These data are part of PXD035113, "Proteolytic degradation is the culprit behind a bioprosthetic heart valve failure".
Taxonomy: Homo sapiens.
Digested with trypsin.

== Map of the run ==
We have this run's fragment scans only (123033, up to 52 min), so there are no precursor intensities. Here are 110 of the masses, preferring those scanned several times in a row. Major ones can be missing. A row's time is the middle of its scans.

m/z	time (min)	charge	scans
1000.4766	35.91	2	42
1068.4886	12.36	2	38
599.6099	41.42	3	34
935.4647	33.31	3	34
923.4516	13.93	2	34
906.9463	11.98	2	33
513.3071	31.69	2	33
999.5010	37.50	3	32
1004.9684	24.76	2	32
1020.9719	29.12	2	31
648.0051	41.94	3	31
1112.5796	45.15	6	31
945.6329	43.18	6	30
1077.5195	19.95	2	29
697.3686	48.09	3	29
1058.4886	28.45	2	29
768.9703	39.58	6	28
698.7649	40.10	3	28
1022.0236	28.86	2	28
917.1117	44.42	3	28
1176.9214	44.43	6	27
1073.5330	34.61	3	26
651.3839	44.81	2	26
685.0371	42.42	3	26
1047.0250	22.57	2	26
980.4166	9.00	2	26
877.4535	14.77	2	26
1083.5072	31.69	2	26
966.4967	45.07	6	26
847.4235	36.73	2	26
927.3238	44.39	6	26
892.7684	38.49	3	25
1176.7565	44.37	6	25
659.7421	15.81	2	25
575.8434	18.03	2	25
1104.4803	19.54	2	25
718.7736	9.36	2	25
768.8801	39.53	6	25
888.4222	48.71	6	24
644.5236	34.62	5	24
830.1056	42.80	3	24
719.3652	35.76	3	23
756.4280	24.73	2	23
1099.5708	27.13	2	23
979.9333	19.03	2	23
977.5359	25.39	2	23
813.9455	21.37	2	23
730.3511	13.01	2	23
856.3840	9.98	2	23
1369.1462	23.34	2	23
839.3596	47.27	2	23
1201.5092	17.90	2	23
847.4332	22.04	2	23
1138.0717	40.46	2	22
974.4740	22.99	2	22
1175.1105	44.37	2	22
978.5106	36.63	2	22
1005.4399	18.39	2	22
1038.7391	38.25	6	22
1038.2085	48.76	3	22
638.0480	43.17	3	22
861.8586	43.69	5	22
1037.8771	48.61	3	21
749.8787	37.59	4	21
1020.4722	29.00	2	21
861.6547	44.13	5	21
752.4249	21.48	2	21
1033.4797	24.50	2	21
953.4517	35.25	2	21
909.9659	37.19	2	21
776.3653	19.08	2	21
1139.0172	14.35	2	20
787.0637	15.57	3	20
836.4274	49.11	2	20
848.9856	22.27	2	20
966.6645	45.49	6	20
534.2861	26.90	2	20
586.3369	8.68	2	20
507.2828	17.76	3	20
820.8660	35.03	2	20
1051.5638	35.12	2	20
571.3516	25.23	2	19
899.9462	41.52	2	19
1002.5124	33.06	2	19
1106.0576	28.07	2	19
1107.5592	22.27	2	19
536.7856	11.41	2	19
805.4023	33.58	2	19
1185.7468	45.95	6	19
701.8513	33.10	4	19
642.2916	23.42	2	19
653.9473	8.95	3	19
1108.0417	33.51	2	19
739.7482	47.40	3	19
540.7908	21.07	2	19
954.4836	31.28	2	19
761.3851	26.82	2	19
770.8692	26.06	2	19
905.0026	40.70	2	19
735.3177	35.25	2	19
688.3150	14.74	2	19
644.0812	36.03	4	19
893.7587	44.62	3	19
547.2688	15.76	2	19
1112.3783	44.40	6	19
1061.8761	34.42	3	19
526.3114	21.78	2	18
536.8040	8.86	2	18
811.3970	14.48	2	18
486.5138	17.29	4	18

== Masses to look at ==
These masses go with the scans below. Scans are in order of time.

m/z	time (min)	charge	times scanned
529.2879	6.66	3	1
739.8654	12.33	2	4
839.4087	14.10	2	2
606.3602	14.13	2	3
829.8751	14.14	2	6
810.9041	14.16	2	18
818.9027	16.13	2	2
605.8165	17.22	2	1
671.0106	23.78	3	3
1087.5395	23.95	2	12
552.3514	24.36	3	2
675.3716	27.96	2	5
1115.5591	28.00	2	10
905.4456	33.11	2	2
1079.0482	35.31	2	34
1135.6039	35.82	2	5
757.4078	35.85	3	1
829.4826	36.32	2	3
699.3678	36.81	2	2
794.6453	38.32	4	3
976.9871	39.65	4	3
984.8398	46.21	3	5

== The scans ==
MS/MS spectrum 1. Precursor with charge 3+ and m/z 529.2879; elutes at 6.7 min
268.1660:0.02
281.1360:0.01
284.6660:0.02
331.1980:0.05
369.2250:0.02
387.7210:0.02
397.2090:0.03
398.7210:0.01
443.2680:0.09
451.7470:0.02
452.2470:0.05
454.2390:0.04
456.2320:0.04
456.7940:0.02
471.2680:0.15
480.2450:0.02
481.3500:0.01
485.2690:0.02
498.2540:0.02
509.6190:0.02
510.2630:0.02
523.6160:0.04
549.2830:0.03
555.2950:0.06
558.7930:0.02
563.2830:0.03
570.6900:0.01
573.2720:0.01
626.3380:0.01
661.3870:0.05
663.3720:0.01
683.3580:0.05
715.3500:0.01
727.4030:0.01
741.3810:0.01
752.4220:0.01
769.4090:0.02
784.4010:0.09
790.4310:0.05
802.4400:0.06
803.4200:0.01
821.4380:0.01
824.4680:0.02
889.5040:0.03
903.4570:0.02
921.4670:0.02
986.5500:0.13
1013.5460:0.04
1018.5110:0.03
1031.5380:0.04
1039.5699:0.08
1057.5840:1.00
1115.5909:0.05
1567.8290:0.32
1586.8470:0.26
Best hit: RGGSLPPHTQVHGSR
ID confidence: good, 90%
Interpreted peaks:
456.23 → y4
555.30 → y5
683.36 → y6
784.40 → y7
921.47 → y8
1018.51 → y9
1115.59 → y10
471.27 → b5
284.67 → b6++
802.44 → b8
452.25 → b9++
1031.54 → b10
903.46 → y8-H2O
549.28 → y10-H2O++
454.24 → b5-NH3
1013.55 → b10-H2O
523.62 → parent-NH3+++

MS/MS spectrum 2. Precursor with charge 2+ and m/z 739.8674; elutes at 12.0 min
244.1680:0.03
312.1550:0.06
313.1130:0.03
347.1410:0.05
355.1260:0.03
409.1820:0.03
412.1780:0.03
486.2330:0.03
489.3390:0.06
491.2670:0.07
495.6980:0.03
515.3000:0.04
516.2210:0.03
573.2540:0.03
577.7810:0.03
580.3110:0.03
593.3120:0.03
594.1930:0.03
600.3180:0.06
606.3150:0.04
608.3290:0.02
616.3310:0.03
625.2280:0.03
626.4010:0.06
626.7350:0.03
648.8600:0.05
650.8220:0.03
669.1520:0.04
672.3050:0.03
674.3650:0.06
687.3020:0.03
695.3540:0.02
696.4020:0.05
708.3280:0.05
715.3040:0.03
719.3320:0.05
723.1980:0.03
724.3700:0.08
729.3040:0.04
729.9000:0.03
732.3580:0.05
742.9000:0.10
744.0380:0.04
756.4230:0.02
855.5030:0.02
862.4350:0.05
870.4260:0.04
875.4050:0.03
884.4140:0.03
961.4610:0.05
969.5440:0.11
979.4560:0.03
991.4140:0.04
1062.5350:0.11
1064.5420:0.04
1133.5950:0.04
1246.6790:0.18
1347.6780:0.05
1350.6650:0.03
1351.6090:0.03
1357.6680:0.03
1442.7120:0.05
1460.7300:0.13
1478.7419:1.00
Best hit: MTNYDVEHTIKK
ID confidence: good, 90%
Interpreted peaks:
489.34 → y4
626.40 → y5
969.54 → y8
1347.68 → y11
347.14 → b3
625.23 → b5
495.70 → b8++

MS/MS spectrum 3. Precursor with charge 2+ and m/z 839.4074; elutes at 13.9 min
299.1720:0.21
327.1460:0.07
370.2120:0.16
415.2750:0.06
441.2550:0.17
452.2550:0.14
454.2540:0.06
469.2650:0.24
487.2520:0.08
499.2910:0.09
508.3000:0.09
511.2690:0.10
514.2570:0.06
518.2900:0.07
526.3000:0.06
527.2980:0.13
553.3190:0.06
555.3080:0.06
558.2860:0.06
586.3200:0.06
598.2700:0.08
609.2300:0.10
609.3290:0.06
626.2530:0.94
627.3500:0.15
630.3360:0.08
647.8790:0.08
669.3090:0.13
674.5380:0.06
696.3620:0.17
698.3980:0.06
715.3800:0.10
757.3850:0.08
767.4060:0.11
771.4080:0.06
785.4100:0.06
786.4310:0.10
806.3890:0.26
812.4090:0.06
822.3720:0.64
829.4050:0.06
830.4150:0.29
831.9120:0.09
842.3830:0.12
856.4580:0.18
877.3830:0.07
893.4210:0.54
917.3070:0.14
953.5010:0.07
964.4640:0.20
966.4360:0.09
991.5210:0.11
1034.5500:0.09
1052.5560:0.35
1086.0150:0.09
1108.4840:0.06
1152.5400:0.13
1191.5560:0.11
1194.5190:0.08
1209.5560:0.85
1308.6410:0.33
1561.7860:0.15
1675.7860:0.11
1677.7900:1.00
Best hit: VQAAVGTSAAPVPSDNH[Carbamidomethyl]
ID confidence: speculative, 35%
Interpreted peaks:
327.15 → y2
626.25 → y5
822.37 → y7
893.42 → y8
964.46 → y9
1152.54 → y11
1209.56 → y12
1308.64 → y13
299.17 → b3
370.21 → b4
526.30 → b6
627.35 → b7
785.41 → b9
856.46 → b10
953.50 → b11
1052.56 → b12
609.23 → y5-NH3
1191.56 → y12-H2O
452.26 → b5-NH3
508.30 → b6-H2O
609.33 → b7-H2O
696.36 → b8-H2O
767.41 → b9-H2O
1034.55 → b12-H2O
830.42 → parent-H2O++

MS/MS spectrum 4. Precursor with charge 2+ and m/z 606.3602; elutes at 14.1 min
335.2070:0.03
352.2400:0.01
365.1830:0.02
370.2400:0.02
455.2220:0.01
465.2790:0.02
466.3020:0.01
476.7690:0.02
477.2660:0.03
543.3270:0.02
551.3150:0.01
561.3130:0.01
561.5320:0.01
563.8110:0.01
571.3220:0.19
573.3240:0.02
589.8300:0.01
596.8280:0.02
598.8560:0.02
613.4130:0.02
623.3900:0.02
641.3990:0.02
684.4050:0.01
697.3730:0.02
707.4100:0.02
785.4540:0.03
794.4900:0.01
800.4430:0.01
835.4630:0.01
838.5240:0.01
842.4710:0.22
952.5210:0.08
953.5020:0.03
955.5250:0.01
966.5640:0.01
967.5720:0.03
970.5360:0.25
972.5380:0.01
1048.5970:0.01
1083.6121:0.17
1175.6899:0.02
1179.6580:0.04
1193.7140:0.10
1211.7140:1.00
Best hit: KLQGTLPVEAR
ID confidence: firm, 99%
Interpreted peaks:
571.32 → y5
684.41 → y6
785.45 → y7
842.47 → y8
970.54 → y9
1083.61 → y10
370.24 → b3
641.40 → b6
966.56 → b9
952.52 → y9-H2O
953.50 → y9-NH3
476.77 → y9-H2O++
352.24 → b3-H2O
623.39 → b6-H2O
1211.71 → parent

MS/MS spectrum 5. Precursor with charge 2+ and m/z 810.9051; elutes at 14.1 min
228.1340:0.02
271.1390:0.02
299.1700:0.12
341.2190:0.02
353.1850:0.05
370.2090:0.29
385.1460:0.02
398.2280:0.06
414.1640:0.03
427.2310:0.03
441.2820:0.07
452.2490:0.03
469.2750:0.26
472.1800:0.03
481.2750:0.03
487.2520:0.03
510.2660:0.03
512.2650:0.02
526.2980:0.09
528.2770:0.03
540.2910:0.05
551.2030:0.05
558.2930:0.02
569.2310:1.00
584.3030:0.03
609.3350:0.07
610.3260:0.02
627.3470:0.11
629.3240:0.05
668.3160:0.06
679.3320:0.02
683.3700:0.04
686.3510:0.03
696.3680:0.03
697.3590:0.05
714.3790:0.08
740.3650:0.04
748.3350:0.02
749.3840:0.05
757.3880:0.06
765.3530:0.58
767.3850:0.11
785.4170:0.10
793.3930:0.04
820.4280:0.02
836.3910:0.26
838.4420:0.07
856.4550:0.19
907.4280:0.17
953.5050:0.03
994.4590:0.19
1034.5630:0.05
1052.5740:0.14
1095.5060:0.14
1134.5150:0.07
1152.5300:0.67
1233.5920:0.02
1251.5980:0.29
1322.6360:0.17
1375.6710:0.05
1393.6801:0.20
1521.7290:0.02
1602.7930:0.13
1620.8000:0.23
Best hit: VQAAVGTSAAPVPSDNH
ID confidence: firm, 99%
Interpreted peaks:
385.15 → y3
472.18 → y4
569.23 → y5
765.35 → y7
836.39 → y8
907.43 → y9
994.46 → y10
1095.51 → y11
1152.53 → y12
1251.60 → y13
1322.64 → y14
1393.68 → y15
1521.73 → y16
228.13 → b2
299.17 → b3
370.21 → b4
469.28 → b5
526.30 → b6
627.35 → b7
714.38 → b8
785.42 → b9
856.46 → b10
953.51 → b11
1052.57 → b12
1134.52 → y12-H2O
1233.59 → y13-H2O
1375.67 → y15-H2O
353.19 → b4-NH3
452.25 → b5-NH3
609.34 → b7-H2O
610.33 → b7-NH3
696.37 → b8-H2O
697.36 → b8-NH3
838.44 → b10-H2O
1034.56 → b12-H2O
441.28 → a5
1620.80 → parent
271.14 → internal-QAA
414.16 → internal-PSDN

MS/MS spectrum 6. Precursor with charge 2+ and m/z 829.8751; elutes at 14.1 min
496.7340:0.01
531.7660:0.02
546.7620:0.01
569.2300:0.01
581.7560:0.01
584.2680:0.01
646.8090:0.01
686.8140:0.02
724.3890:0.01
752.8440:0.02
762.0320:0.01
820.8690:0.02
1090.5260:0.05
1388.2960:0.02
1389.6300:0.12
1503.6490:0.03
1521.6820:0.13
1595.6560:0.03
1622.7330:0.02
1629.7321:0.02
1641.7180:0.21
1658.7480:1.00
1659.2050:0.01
Best hit: unidentified

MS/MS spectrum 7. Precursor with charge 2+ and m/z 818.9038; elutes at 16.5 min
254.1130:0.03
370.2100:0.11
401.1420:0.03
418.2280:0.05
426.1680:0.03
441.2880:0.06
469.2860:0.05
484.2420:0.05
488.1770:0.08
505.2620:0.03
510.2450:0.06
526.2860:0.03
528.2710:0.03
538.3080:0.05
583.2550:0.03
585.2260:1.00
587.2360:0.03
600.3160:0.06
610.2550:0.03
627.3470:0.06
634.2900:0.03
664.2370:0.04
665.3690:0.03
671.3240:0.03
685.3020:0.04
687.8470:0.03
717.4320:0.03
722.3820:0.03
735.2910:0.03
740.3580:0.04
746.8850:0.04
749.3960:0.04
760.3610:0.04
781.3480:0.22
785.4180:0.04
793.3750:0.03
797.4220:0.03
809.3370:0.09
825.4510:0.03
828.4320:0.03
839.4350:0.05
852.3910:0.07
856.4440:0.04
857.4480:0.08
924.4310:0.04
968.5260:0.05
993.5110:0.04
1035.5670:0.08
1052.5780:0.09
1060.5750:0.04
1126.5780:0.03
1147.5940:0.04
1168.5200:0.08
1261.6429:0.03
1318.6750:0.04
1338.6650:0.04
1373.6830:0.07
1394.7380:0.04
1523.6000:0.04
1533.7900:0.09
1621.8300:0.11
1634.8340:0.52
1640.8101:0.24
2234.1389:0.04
Relative to scan 5, this peptide measures about 16.00 Da heavier. Recurring here: scan 5's b4, b5, b7, b9, b10 and b12. Moved by the same mass: that scan's y3 to 401.14, y4 to 488.18, y5 to 585.23, y7 to 781.35, y8 to 852.39.
Best hit: VQAAVGTSAAPVPSDNH[Oxidation]
ID confidence: fair, 70%
Interpreted peaks:
401.14 → y3
488.18 → y4
585.23 → y5
781.35 → y7
852.39 → y8
1168.52 → y12
634.29 → y13++
370.21 → b4
469.29 → b5
627.35 → b7
785.42 → b9
856.44 → b10
1052.58 → b12
760.36 → y16-H2O++
839.44 → b10-NH3
1035.57 → b12-NH3

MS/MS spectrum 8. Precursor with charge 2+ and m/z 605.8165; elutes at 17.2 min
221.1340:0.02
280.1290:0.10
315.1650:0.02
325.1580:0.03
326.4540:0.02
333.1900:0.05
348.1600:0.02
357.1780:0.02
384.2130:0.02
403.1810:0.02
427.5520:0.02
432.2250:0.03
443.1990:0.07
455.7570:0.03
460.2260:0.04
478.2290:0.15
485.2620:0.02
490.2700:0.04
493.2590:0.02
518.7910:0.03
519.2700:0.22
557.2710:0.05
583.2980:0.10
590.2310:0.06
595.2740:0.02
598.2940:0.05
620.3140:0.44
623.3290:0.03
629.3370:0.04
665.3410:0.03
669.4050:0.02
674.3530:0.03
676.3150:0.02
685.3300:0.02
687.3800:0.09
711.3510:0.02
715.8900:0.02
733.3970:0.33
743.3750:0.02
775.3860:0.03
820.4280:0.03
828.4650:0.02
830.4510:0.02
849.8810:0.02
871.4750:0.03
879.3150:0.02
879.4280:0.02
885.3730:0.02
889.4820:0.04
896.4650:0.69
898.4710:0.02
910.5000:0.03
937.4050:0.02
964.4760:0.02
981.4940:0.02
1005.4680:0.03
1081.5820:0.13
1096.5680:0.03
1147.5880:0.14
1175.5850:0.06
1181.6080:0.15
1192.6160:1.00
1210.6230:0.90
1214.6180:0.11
Best hit: EK[Carbamidomethyl]YLTWASR
ID confidence: fair, 65%
Interpreted peaks:
333.19 → y3
519.27 → y4
620.31 → y5
733.40 → y6
896.47 → y7
1081.58 → y8
315.17 → b2
478.23 → b3
879.43 → y7-NH3
460.23 → b3-H2O
674.35 → b5-H2O
1210.62 → parent

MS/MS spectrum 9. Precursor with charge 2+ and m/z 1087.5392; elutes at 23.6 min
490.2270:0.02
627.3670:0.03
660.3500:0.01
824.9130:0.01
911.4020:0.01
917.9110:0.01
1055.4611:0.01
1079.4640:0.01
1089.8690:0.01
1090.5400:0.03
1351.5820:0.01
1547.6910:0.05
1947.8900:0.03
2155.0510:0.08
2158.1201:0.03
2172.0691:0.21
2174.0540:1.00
Best hit: ILLQ[Deamidated]GTPVAQM[Oxidation]TEDAVDAER
ID confidence: good, 85%
Interpreted peaks:
490.23 → y4
1351.58 → y12
1547.69 → y14
917.91 → y17++
1947.89 → y18
627.37 → b6
2174.05 → parent

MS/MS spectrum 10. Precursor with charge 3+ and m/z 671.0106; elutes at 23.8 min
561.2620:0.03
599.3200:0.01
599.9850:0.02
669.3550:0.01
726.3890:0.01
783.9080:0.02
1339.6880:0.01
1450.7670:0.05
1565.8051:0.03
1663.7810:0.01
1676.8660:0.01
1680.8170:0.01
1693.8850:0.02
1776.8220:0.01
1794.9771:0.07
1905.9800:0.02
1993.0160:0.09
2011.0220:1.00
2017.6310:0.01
Best hit: SETKDLLFRDDTVC[Carbamidomethyl]LAK
ID confidence: good, 90%
Interpreted peaks:
669.36 → y11++
1450.77 → y12
1565.81 → y13
1693.89 → y14
1794.98 → y15
561.26 → b5
1680.82 → b14
1676.87 → y14-NH3
1905.98 → y16-H2O
1663.78 → b14-NH3
1776.82 → b15-NH3

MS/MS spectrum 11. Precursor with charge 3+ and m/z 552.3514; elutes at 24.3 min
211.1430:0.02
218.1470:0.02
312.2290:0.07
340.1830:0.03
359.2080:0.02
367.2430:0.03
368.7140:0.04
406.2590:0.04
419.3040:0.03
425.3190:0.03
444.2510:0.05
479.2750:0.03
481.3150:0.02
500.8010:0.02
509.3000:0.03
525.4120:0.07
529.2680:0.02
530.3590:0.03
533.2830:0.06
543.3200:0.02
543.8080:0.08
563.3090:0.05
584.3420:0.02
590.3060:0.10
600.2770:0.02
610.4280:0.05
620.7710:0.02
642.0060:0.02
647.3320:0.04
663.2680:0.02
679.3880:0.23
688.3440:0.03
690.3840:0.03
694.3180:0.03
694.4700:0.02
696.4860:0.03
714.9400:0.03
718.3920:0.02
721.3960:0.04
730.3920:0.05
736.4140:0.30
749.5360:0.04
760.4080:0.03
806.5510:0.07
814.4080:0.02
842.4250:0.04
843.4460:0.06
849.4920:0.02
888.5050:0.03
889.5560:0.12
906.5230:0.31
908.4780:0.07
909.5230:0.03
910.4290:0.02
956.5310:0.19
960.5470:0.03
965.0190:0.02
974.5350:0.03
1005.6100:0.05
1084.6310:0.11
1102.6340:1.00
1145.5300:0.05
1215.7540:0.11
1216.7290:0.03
Best hit: KVIVIPVGIGPHANLK
ID confidence: good, 90%
Interpreted peaks:
679.39 → y6
736.41 → y7
368.71 → y7++
849.49 → y8
906.52 → y9
1102.63 → y11
749.54 → b7
806.55 → b8
211.14 → b2-NH3
312.23 → internal-VIV
533.28 → internal-PHANL

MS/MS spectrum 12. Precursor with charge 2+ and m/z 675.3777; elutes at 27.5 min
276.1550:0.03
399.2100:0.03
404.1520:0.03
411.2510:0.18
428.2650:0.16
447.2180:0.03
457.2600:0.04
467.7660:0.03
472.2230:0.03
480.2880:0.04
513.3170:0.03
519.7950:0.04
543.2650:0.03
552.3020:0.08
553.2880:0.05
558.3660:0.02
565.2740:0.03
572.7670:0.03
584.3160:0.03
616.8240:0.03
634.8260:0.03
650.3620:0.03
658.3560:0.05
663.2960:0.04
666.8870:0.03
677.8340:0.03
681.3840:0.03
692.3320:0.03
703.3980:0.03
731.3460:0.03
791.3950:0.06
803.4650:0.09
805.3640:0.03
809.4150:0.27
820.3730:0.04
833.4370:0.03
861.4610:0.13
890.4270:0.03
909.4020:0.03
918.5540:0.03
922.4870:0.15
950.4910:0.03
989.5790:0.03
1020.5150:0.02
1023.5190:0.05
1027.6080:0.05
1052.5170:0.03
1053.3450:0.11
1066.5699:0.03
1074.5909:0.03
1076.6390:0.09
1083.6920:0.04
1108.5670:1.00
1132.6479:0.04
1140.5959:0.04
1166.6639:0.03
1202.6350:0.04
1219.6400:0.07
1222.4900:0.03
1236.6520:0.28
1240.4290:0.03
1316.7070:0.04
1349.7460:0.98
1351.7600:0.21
Best hit: LKWIQEYLEK
ID confidence: firm, 99%
Interpreted peaks:
276.16 → y2
552.30 → y4
922.49 → y7
1108.57 → y8
1236.65 → y9
428.27 → b3
1074.59 → b8
791.40 → y6-H2O
1219.64 → y9-NH3
1349.75 → parent

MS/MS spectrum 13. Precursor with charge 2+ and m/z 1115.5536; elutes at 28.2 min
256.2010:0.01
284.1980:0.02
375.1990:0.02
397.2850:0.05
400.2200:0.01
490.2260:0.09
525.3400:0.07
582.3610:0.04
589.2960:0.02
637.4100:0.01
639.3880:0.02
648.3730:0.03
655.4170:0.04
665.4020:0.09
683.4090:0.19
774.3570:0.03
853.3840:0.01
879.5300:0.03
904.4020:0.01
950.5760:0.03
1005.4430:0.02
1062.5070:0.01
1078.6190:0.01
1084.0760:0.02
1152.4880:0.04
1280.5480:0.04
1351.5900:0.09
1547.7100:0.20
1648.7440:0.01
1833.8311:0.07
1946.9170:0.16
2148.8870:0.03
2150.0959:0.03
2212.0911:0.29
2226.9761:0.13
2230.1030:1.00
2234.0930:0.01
Against scan 9, this peptide measures about 56.03 Da heavier. Shared peaks include that scan's y4, y12 and y14. Shifted by that mass: scan 9's b6 to 683.41.
Best hit: [Carbamidomethyl]-ILLQGTPVAQM[Oxidation]TEDAVDAER
ID confidence: fair, 70%
Interpreted peaks:
375.20 → y3
490.23 → y4
589.30 → y5
904.40 → y8
1005.44 → y9
1152.49 → y10
1280.55 → y11
1351.59 → y12
1547.71 → y14
774.36 → y14++
1648.74 → y15
853.38 → y16++
1833.83 → y17
1946.92 → y18
284.20 → b2
397.29 → b3
525.34 → b4
582.36 → b5
683.41 → b6
879.53 → b8
950.58 → b9
1078.62 → b10
665.40 → b6-H2O
256.20 → a2
655.42 → a6
2230.10 → parent
400.22 → internal-LQGT

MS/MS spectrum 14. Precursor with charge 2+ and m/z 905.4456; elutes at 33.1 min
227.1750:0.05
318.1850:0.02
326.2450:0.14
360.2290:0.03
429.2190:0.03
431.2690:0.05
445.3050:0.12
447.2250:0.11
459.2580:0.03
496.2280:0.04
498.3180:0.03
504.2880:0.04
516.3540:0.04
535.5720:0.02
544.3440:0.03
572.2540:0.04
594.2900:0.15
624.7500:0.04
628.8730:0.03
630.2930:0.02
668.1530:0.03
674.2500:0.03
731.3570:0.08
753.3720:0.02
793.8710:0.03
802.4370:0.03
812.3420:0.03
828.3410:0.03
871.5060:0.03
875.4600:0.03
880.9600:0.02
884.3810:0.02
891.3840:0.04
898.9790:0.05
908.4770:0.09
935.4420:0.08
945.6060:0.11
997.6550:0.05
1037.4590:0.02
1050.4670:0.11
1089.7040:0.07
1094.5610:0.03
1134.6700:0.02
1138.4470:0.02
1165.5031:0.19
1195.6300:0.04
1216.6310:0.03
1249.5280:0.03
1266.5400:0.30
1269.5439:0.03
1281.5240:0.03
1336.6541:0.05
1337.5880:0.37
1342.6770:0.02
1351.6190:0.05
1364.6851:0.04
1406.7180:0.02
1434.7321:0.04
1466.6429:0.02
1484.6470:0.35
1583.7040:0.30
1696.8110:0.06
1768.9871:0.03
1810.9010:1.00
Best hit: LLVFATDDGFHFAGDGK
ID confidence: firm, 99%
Interpreted peaks:
447.23 → y5
594.29 → y6
731.36 → y7
935.44 → y9
1050.47 → y10
1165.50 → y11
1266.54 → y12
1337.59 → y13
1484.65 → y14
1583.70 → y15
1696.81 → y16
227.18 → b2
326.25 → b3
544.34 → b5
875.46 → b8
1434.73 → b13
1249.53 → y12-NH3
1466.64 → y14-H2O
516.35 → a5
1406.72 → a13
318.19 → internal-VFA
360.23 → internal-LVF
431.27 → internal-LVFA

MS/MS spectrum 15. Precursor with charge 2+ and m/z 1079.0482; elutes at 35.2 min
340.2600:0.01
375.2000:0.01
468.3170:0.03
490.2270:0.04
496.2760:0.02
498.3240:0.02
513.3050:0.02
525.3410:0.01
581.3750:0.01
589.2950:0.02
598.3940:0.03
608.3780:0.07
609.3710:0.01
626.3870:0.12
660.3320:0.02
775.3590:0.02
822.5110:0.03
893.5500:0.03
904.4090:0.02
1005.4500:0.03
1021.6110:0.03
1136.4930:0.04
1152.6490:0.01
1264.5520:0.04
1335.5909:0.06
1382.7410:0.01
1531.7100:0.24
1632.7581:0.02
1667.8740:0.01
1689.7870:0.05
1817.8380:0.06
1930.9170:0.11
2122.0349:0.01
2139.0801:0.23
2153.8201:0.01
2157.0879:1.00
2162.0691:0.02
Best hit: ILLQGTPVAQMTEDAVDAER
ID confidence: firm, 99%
Interpreted peaks:
375.20 → y3
490.23 → y4
589.30 → y5
660.33 → y6
775.36 → y7
904.41 → y8
1005.45 → y9
1136.49 → y10
1264.55 → y11
1335.59 → y12
1531.71 → y14
1632.76 → y15
1689.79 → y16
1817.84 → y17
1930.92 → y18
340.26 → b3
468.32 → b4
525.34 → b5
626.39 → b6
822.51 → b8
893.55 → b9
1021.61 → b10
1152.65 → b11
1382.74 → b13
1667.87 → b16
608.38 → b6-H2O
598.39 → a6
2157.09 → parent

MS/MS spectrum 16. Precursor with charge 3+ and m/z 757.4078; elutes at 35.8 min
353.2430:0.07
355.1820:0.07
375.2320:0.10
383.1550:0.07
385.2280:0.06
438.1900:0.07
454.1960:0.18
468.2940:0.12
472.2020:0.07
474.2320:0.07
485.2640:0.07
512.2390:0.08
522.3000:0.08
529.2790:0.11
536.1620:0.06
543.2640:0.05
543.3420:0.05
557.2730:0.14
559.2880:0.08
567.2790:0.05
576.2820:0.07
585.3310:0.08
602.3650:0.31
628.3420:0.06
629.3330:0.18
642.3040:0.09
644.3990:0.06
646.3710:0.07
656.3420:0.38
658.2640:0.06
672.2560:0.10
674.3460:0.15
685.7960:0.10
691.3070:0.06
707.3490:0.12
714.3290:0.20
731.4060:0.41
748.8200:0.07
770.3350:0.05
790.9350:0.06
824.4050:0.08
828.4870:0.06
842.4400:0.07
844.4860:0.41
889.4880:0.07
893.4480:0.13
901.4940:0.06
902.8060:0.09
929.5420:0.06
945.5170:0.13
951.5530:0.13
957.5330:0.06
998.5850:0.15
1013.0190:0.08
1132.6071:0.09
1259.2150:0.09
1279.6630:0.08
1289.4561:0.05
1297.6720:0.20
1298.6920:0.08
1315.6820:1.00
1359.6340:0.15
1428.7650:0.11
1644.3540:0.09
Best hit: VSLPNYPAIPSDATLEVQSLR
ID confidence: good, 90%
Interpreted peaks:
375.23 → y3
602.37 → y5
731.41 → y6
844.49 → y7
1315.68 → y12
1428.77 → y13
674.35 → b6
842.44 → b8
585.33 → y5-NH3
1297.67 → y12-H2O
656.34 → b6-H2O
472.20 → internal-PSDAT

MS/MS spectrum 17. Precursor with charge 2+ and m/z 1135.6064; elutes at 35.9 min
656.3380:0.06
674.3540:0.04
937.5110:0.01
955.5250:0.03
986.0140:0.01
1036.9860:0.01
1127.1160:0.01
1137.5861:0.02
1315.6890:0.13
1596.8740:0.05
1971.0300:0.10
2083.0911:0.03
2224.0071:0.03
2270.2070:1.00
Best hit: VSLPNYPAIPSDATLEVQSLR
ID confidence: tentative, 60%
Interpreted peaks:
1315.69 → y12
1596.87 → y15
1971.03 → y18
986.01 → y18++
674.35 → b6
955.53 → b9
656.34 → b6-H2O
937.51 → b9-H2O
2270.21 → parent

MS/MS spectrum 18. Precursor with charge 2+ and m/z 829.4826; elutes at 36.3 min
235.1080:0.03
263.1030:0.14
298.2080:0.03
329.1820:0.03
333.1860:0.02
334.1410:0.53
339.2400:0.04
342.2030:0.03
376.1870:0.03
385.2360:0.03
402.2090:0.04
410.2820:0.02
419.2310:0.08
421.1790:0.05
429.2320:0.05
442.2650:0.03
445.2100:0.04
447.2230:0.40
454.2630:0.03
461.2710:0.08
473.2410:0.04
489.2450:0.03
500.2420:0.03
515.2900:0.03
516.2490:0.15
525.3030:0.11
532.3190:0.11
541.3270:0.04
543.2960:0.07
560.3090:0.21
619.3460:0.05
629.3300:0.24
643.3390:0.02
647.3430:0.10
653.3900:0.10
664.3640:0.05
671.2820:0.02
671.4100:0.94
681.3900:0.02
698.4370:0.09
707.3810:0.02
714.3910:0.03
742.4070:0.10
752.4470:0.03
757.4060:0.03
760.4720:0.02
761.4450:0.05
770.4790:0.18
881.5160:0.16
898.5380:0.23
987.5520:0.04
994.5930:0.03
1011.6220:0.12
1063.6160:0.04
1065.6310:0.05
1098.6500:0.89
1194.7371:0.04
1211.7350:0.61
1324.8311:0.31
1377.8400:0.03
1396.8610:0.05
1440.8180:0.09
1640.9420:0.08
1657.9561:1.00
Best hit: DFALLSLQVPLKDAK
ID confidence: firm, 99%
Interpreted peaks:
461.27 → y4
671.41 → y6
770.48 → y7
898.54 → y8
1011.62 → y9
1098.65 → y10
1211.74 → y11
1324.83 → y12
698.44 → y13++
263.10 → b2
334.14 → b3
447.22 → b4
560.31 → b5
647.34 → b6
987.55 → b9
1440.82 → b13
653.39 → y6-H2O
881.52 → y8-NH3
994.59 → y9-NH3
1377.84 → y13-H2O
629.33 → b6-H2O
742.41 → b7-H2O
235.11 → a2
419.23 → a4
619.35 → a6
1657.96 → parent
329.18 → internal-SLQ
339.24 → internal-PLK
442.27 → internal-LSLQ
525.30 → internal-PLKDA

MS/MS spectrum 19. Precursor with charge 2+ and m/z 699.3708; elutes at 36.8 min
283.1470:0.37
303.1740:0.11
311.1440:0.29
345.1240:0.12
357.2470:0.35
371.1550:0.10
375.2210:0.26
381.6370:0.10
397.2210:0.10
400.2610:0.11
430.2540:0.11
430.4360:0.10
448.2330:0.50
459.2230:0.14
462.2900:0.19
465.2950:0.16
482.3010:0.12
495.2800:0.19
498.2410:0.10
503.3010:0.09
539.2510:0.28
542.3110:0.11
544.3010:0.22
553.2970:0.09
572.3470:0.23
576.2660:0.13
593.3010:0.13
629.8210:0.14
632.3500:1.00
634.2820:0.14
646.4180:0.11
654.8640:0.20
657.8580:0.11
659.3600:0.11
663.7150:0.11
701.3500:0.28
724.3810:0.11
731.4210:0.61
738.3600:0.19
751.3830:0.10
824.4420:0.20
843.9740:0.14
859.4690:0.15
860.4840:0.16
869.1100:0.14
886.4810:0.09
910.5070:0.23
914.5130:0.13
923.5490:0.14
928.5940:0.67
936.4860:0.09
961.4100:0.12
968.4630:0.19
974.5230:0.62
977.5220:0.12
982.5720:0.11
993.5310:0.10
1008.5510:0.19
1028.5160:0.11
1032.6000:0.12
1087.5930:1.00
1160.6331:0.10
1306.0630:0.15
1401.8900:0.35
Best hit: FYLDQVALSWR
ID confidence: good, 90%
Interpreted peaks:
448.23 → y3
632.35 → y5
731.42 → y6
859.47 → y7
974.52 → y8
1087.59 → y9
544.30 → y9++
311.14 → b2
539.25 → b4
283.15 → a2

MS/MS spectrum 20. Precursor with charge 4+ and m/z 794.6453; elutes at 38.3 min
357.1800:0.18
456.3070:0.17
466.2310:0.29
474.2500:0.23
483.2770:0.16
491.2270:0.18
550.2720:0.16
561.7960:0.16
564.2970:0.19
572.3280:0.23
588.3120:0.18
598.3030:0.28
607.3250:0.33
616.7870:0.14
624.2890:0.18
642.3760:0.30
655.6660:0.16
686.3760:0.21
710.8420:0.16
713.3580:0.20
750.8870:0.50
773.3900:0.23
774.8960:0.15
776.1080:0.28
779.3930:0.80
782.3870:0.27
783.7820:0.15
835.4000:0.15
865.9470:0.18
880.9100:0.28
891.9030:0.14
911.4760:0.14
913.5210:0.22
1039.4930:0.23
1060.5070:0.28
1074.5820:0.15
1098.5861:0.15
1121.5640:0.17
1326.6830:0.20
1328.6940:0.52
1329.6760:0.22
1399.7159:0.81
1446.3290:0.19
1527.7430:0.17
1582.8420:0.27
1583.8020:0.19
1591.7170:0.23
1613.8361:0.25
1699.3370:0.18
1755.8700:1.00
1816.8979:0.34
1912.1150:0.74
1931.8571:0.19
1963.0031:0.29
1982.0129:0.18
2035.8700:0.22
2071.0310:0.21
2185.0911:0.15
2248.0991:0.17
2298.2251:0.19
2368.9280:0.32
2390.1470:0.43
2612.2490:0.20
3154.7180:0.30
Best hit: QKTGLDSPTGIDFSDITAN[Deamidated]SFTVHWIAPR
ID confidence: good, 85%
Interpreted peaks:
642.38 → y5
607.33 → y10++
1328.69 → y11
1399.72 → y12
750.89 → y13++
1613.84 → y14
1963.00 → y17
1039.49 → y18++
2248.10 → y20
1098.59 → b11
713.36 → b7-NH3
357.18 → b7-NH3++
598.30 → b12-H2O++

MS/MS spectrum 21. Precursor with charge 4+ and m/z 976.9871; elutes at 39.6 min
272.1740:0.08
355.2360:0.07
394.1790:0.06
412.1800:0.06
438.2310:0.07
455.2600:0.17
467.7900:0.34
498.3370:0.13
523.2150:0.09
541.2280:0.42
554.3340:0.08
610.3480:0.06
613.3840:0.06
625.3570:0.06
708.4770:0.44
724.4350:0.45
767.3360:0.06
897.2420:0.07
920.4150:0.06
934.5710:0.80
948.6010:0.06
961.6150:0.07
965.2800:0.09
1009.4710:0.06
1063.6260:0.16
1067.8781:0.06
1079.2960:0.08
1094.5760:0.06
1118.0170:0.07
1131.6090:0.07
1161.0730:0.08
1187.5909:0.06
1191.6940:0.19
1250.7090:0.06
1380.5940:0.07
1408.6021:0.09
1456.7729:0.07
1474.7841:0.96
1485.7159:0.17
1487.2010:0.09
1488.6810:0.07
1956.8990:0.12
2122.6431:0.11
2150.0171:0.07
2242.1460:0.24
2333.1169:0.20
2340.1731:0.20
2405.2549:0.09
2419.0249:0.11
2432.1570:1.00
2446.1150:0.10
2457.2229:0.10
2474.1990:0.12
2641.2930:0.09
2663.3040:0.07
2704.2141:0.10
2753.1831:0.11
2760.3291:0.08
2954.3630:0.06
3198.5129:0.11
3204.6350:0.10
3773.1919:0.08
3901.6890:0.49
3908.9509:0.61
Best hit: unassigned

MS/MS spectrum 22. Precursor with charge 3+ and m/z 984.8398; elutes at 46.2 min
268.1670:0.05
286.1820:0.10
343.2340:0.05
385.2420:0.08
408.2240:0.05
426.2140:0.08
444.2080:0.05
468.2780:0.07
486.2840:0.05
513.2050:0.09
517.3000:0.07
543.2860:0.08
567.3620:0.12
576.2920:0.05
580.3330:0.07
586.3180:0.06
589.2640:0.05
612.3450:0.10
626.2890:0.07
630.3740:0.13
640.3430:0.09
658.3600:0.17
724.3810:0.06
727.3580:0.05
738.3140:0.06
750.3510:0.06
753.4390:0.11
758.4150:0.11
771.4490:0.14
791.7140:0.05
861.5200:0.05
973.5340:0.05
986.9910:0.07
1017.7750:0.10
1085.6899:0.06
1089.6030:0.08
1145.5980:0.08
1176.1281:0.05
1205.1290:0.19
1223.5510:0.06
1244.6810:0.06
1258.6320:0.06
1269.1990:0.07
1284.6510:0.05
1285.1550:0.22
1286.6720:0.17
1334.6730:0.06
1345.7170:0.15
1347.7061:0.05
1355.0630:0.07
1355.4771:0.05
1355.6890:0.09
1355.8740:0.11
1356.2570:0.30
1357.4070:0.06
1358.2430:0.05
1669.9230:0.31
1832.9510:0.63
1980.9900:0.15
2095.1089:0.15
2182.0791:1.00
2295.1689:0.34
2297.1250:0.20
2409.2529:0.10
Best hit: ATLVC[Carbamidomethyl]LISDFYPGAVTVAWK[Carbamidomethyl]ADSSPVK
ID confidence: speculative, 25%
Next best: ATLVC[Carbamidomethyl]LISDFYPGAVTVAWKAD[Carbamidomethyl]SSPVK (speculative, 15%)
Too few site-determining ions to place the modification firmly.
Interpreted peaks, assuming the first:
343.23 → y3
517.30 → y5
1145.60 → y10
1244.68 → y11
1345.72 → y12
758.42 → y14++
1669.92 → y16
1832.95 → y17
2182.08 → y20
2295.17 → y21
1284.65 → y23++
385.24 → b4
658.36 → b6
771.45 → b7
268.17 → b3-H2O
640.34 → b6-H2O
753.44 → b7-H2O

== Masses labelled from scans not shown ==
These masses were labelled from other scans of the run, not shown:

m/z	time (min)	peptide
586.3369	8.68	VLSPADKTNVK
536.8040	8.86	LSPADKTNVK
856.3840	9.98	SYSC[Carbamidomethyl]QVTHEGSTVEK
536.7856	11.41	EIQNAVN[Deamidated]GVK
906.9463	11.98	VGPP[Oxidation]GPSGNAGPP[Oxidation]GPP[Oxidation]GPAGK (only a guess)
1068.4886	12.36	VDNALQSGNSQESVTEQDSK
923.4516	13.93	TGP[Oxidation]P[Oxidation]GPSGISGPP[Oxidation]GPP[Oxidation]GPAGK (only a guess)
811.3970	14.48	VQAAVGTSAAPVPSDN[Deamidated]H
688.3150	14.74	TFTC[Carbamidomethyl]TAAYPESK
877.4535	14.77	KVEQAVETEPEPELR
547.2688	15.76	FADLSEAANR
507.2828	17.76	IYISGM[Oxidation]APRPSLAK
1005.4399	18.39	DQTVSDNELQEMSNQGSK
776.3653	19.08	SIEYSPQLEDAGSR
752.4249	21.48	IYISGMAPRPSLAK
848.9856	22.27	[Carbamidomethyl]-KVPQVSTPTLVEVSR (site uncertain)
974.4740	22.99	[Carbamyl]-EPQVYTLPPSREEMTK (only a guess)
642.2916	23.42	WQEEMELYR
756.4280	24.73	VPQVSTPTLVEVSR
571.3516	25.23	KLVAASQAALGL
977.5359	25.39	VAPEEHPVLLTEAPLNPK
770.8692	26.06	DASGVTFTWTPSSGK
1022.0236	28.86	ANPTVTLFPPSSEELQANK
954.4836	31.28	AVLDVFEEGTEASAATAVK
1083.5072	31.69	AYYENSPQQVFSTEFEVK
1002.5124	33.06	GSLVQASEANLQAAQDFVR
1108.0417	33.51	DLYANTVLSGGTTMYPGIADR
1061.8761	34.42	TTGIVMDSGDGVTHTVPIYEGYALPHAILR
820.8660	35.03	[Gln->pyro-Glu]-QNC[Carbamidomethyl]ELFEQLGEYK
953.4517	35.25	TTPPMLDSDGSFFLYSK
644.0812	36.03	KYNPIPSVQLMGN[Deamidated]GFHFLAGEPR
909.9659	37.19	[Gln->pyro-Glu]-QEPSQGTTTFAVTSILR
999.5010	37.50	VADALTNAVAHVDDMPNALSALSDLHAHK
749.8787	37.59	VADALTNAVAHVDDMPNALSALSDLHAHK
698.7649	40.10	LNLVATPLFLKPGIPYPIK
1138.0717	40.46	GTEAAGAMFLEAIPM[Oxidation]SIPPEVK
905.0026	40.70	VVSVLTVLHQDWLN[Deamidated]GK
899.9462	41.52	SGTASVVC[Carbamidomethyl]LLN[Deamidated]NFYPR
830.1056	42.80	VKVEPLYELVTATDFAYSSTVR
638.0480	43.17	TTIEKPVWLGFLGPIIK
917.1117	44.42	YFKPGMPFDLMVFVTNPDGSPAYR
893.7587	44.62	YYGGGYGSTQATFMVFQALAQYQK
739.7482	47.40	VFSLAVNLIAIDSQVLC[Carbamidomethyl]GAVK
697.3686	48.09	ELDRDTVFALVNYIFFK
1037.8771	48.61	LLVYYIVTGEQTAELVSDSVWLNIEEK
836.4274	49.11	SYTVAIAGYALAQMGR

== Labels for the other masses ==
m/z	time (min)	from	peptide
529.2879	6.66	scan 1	RGGSLPPHTQVHGSR
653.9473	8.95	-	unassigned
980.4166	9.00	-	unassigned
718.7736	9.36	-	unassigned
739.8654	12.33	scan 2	MTNYDVEHTIKK
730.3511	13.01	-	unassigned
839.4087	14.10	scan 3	VQAAVGTSAAPVPSDNH[Carbamidomethyl] (only a guess)
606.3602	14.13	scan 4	KLQGTLPVEAR
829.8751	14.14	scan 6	unassigned
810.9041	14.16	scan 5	VQAAVGTSAAPVPSDNH
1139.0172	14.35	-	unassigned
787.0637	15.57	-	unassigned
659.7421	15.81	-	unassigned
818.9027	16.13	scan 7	VQAAVGTSAAPVPSDNH[Oxidation] (uncertain)
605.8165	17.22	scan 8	EK[Carbamidomethyl]YLTWASR (uncertain)
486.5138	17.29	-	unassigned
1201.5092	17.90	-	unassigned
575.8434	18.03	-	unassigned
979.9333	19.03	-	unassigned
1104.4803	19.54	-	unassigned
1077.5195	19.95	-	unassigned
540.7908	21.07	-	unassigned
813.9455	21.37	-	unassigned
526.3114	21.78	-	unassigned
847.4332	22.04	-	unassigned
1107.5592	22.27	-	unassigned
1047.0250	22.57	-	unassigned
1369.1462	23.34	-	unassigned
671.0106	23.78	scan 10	SETKDLLFRDDTVC[Carbamidomethyl]LAK
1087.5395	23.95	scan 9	ILLQ[Deamidated]GTPVAQM[Oxidation]TEDAVDAER
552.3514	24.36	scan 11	KVIVIPVGIGPHANLK
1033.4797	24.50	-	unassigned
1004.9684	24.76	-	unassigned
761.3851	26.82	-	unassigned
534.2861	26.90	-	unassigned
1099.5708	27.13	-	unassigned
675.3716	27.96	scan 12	LKWIQEYLEK
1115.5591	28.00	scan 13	[Carbamidomethyl]-ILLQGTPVAQM[Oxidation]TEDAVDAER (uncertain)
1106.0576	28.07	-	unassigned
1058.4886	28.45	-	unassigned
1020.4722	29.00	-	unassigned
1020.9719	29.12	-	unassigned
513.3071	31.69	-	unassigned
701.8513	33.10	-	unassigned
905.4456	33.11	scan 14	LLVFATDDGFHFAGDGK
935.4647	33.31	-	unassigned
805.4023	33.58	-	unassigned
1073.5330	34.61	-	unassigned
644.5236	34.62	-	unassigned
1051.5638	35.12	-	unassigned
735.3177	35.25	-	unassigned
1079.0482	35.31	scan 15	ILLQGTPVAQMTEDAVDAER
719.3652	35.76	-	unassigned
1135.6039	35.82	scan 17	VSLPNYPAIPSDATLEVQSLR (uncertain)
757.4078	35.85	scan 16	VSLPNYPAIPSDATLEVQSLR
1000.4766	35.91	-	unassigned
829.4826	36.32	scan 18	DFALLSLQVPLKDAK
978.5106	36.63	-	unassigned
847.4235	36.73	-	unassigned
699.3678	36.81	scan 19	FYLDQVALSWR
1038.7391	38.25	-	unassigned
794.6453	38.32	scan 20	QKTGLDSPTGIDFSDITAN[Deamidated]SFTVHWIAPR
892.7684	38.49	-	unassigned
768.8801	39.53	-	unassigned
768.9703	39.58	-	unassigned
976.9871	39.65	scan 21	unassigned
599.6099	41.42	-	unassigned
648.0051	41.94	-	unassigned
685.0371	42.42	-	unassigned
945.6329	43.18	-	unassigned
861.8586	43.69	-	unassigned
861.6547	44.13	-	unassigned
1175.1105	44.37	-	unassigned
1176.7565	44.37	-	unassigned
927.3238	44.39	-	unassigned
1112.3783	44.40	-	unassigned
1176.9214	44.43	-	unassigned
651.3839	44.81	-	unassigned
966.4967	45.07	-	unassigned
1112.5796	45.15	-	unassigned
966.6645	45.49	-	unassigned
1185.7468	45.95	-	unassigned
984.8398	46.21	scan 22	ATLVC[Carbamidomethyl]LISDFYPGAVTVAWK[Carbamidomethyl]ADSSPVK (only a guess)
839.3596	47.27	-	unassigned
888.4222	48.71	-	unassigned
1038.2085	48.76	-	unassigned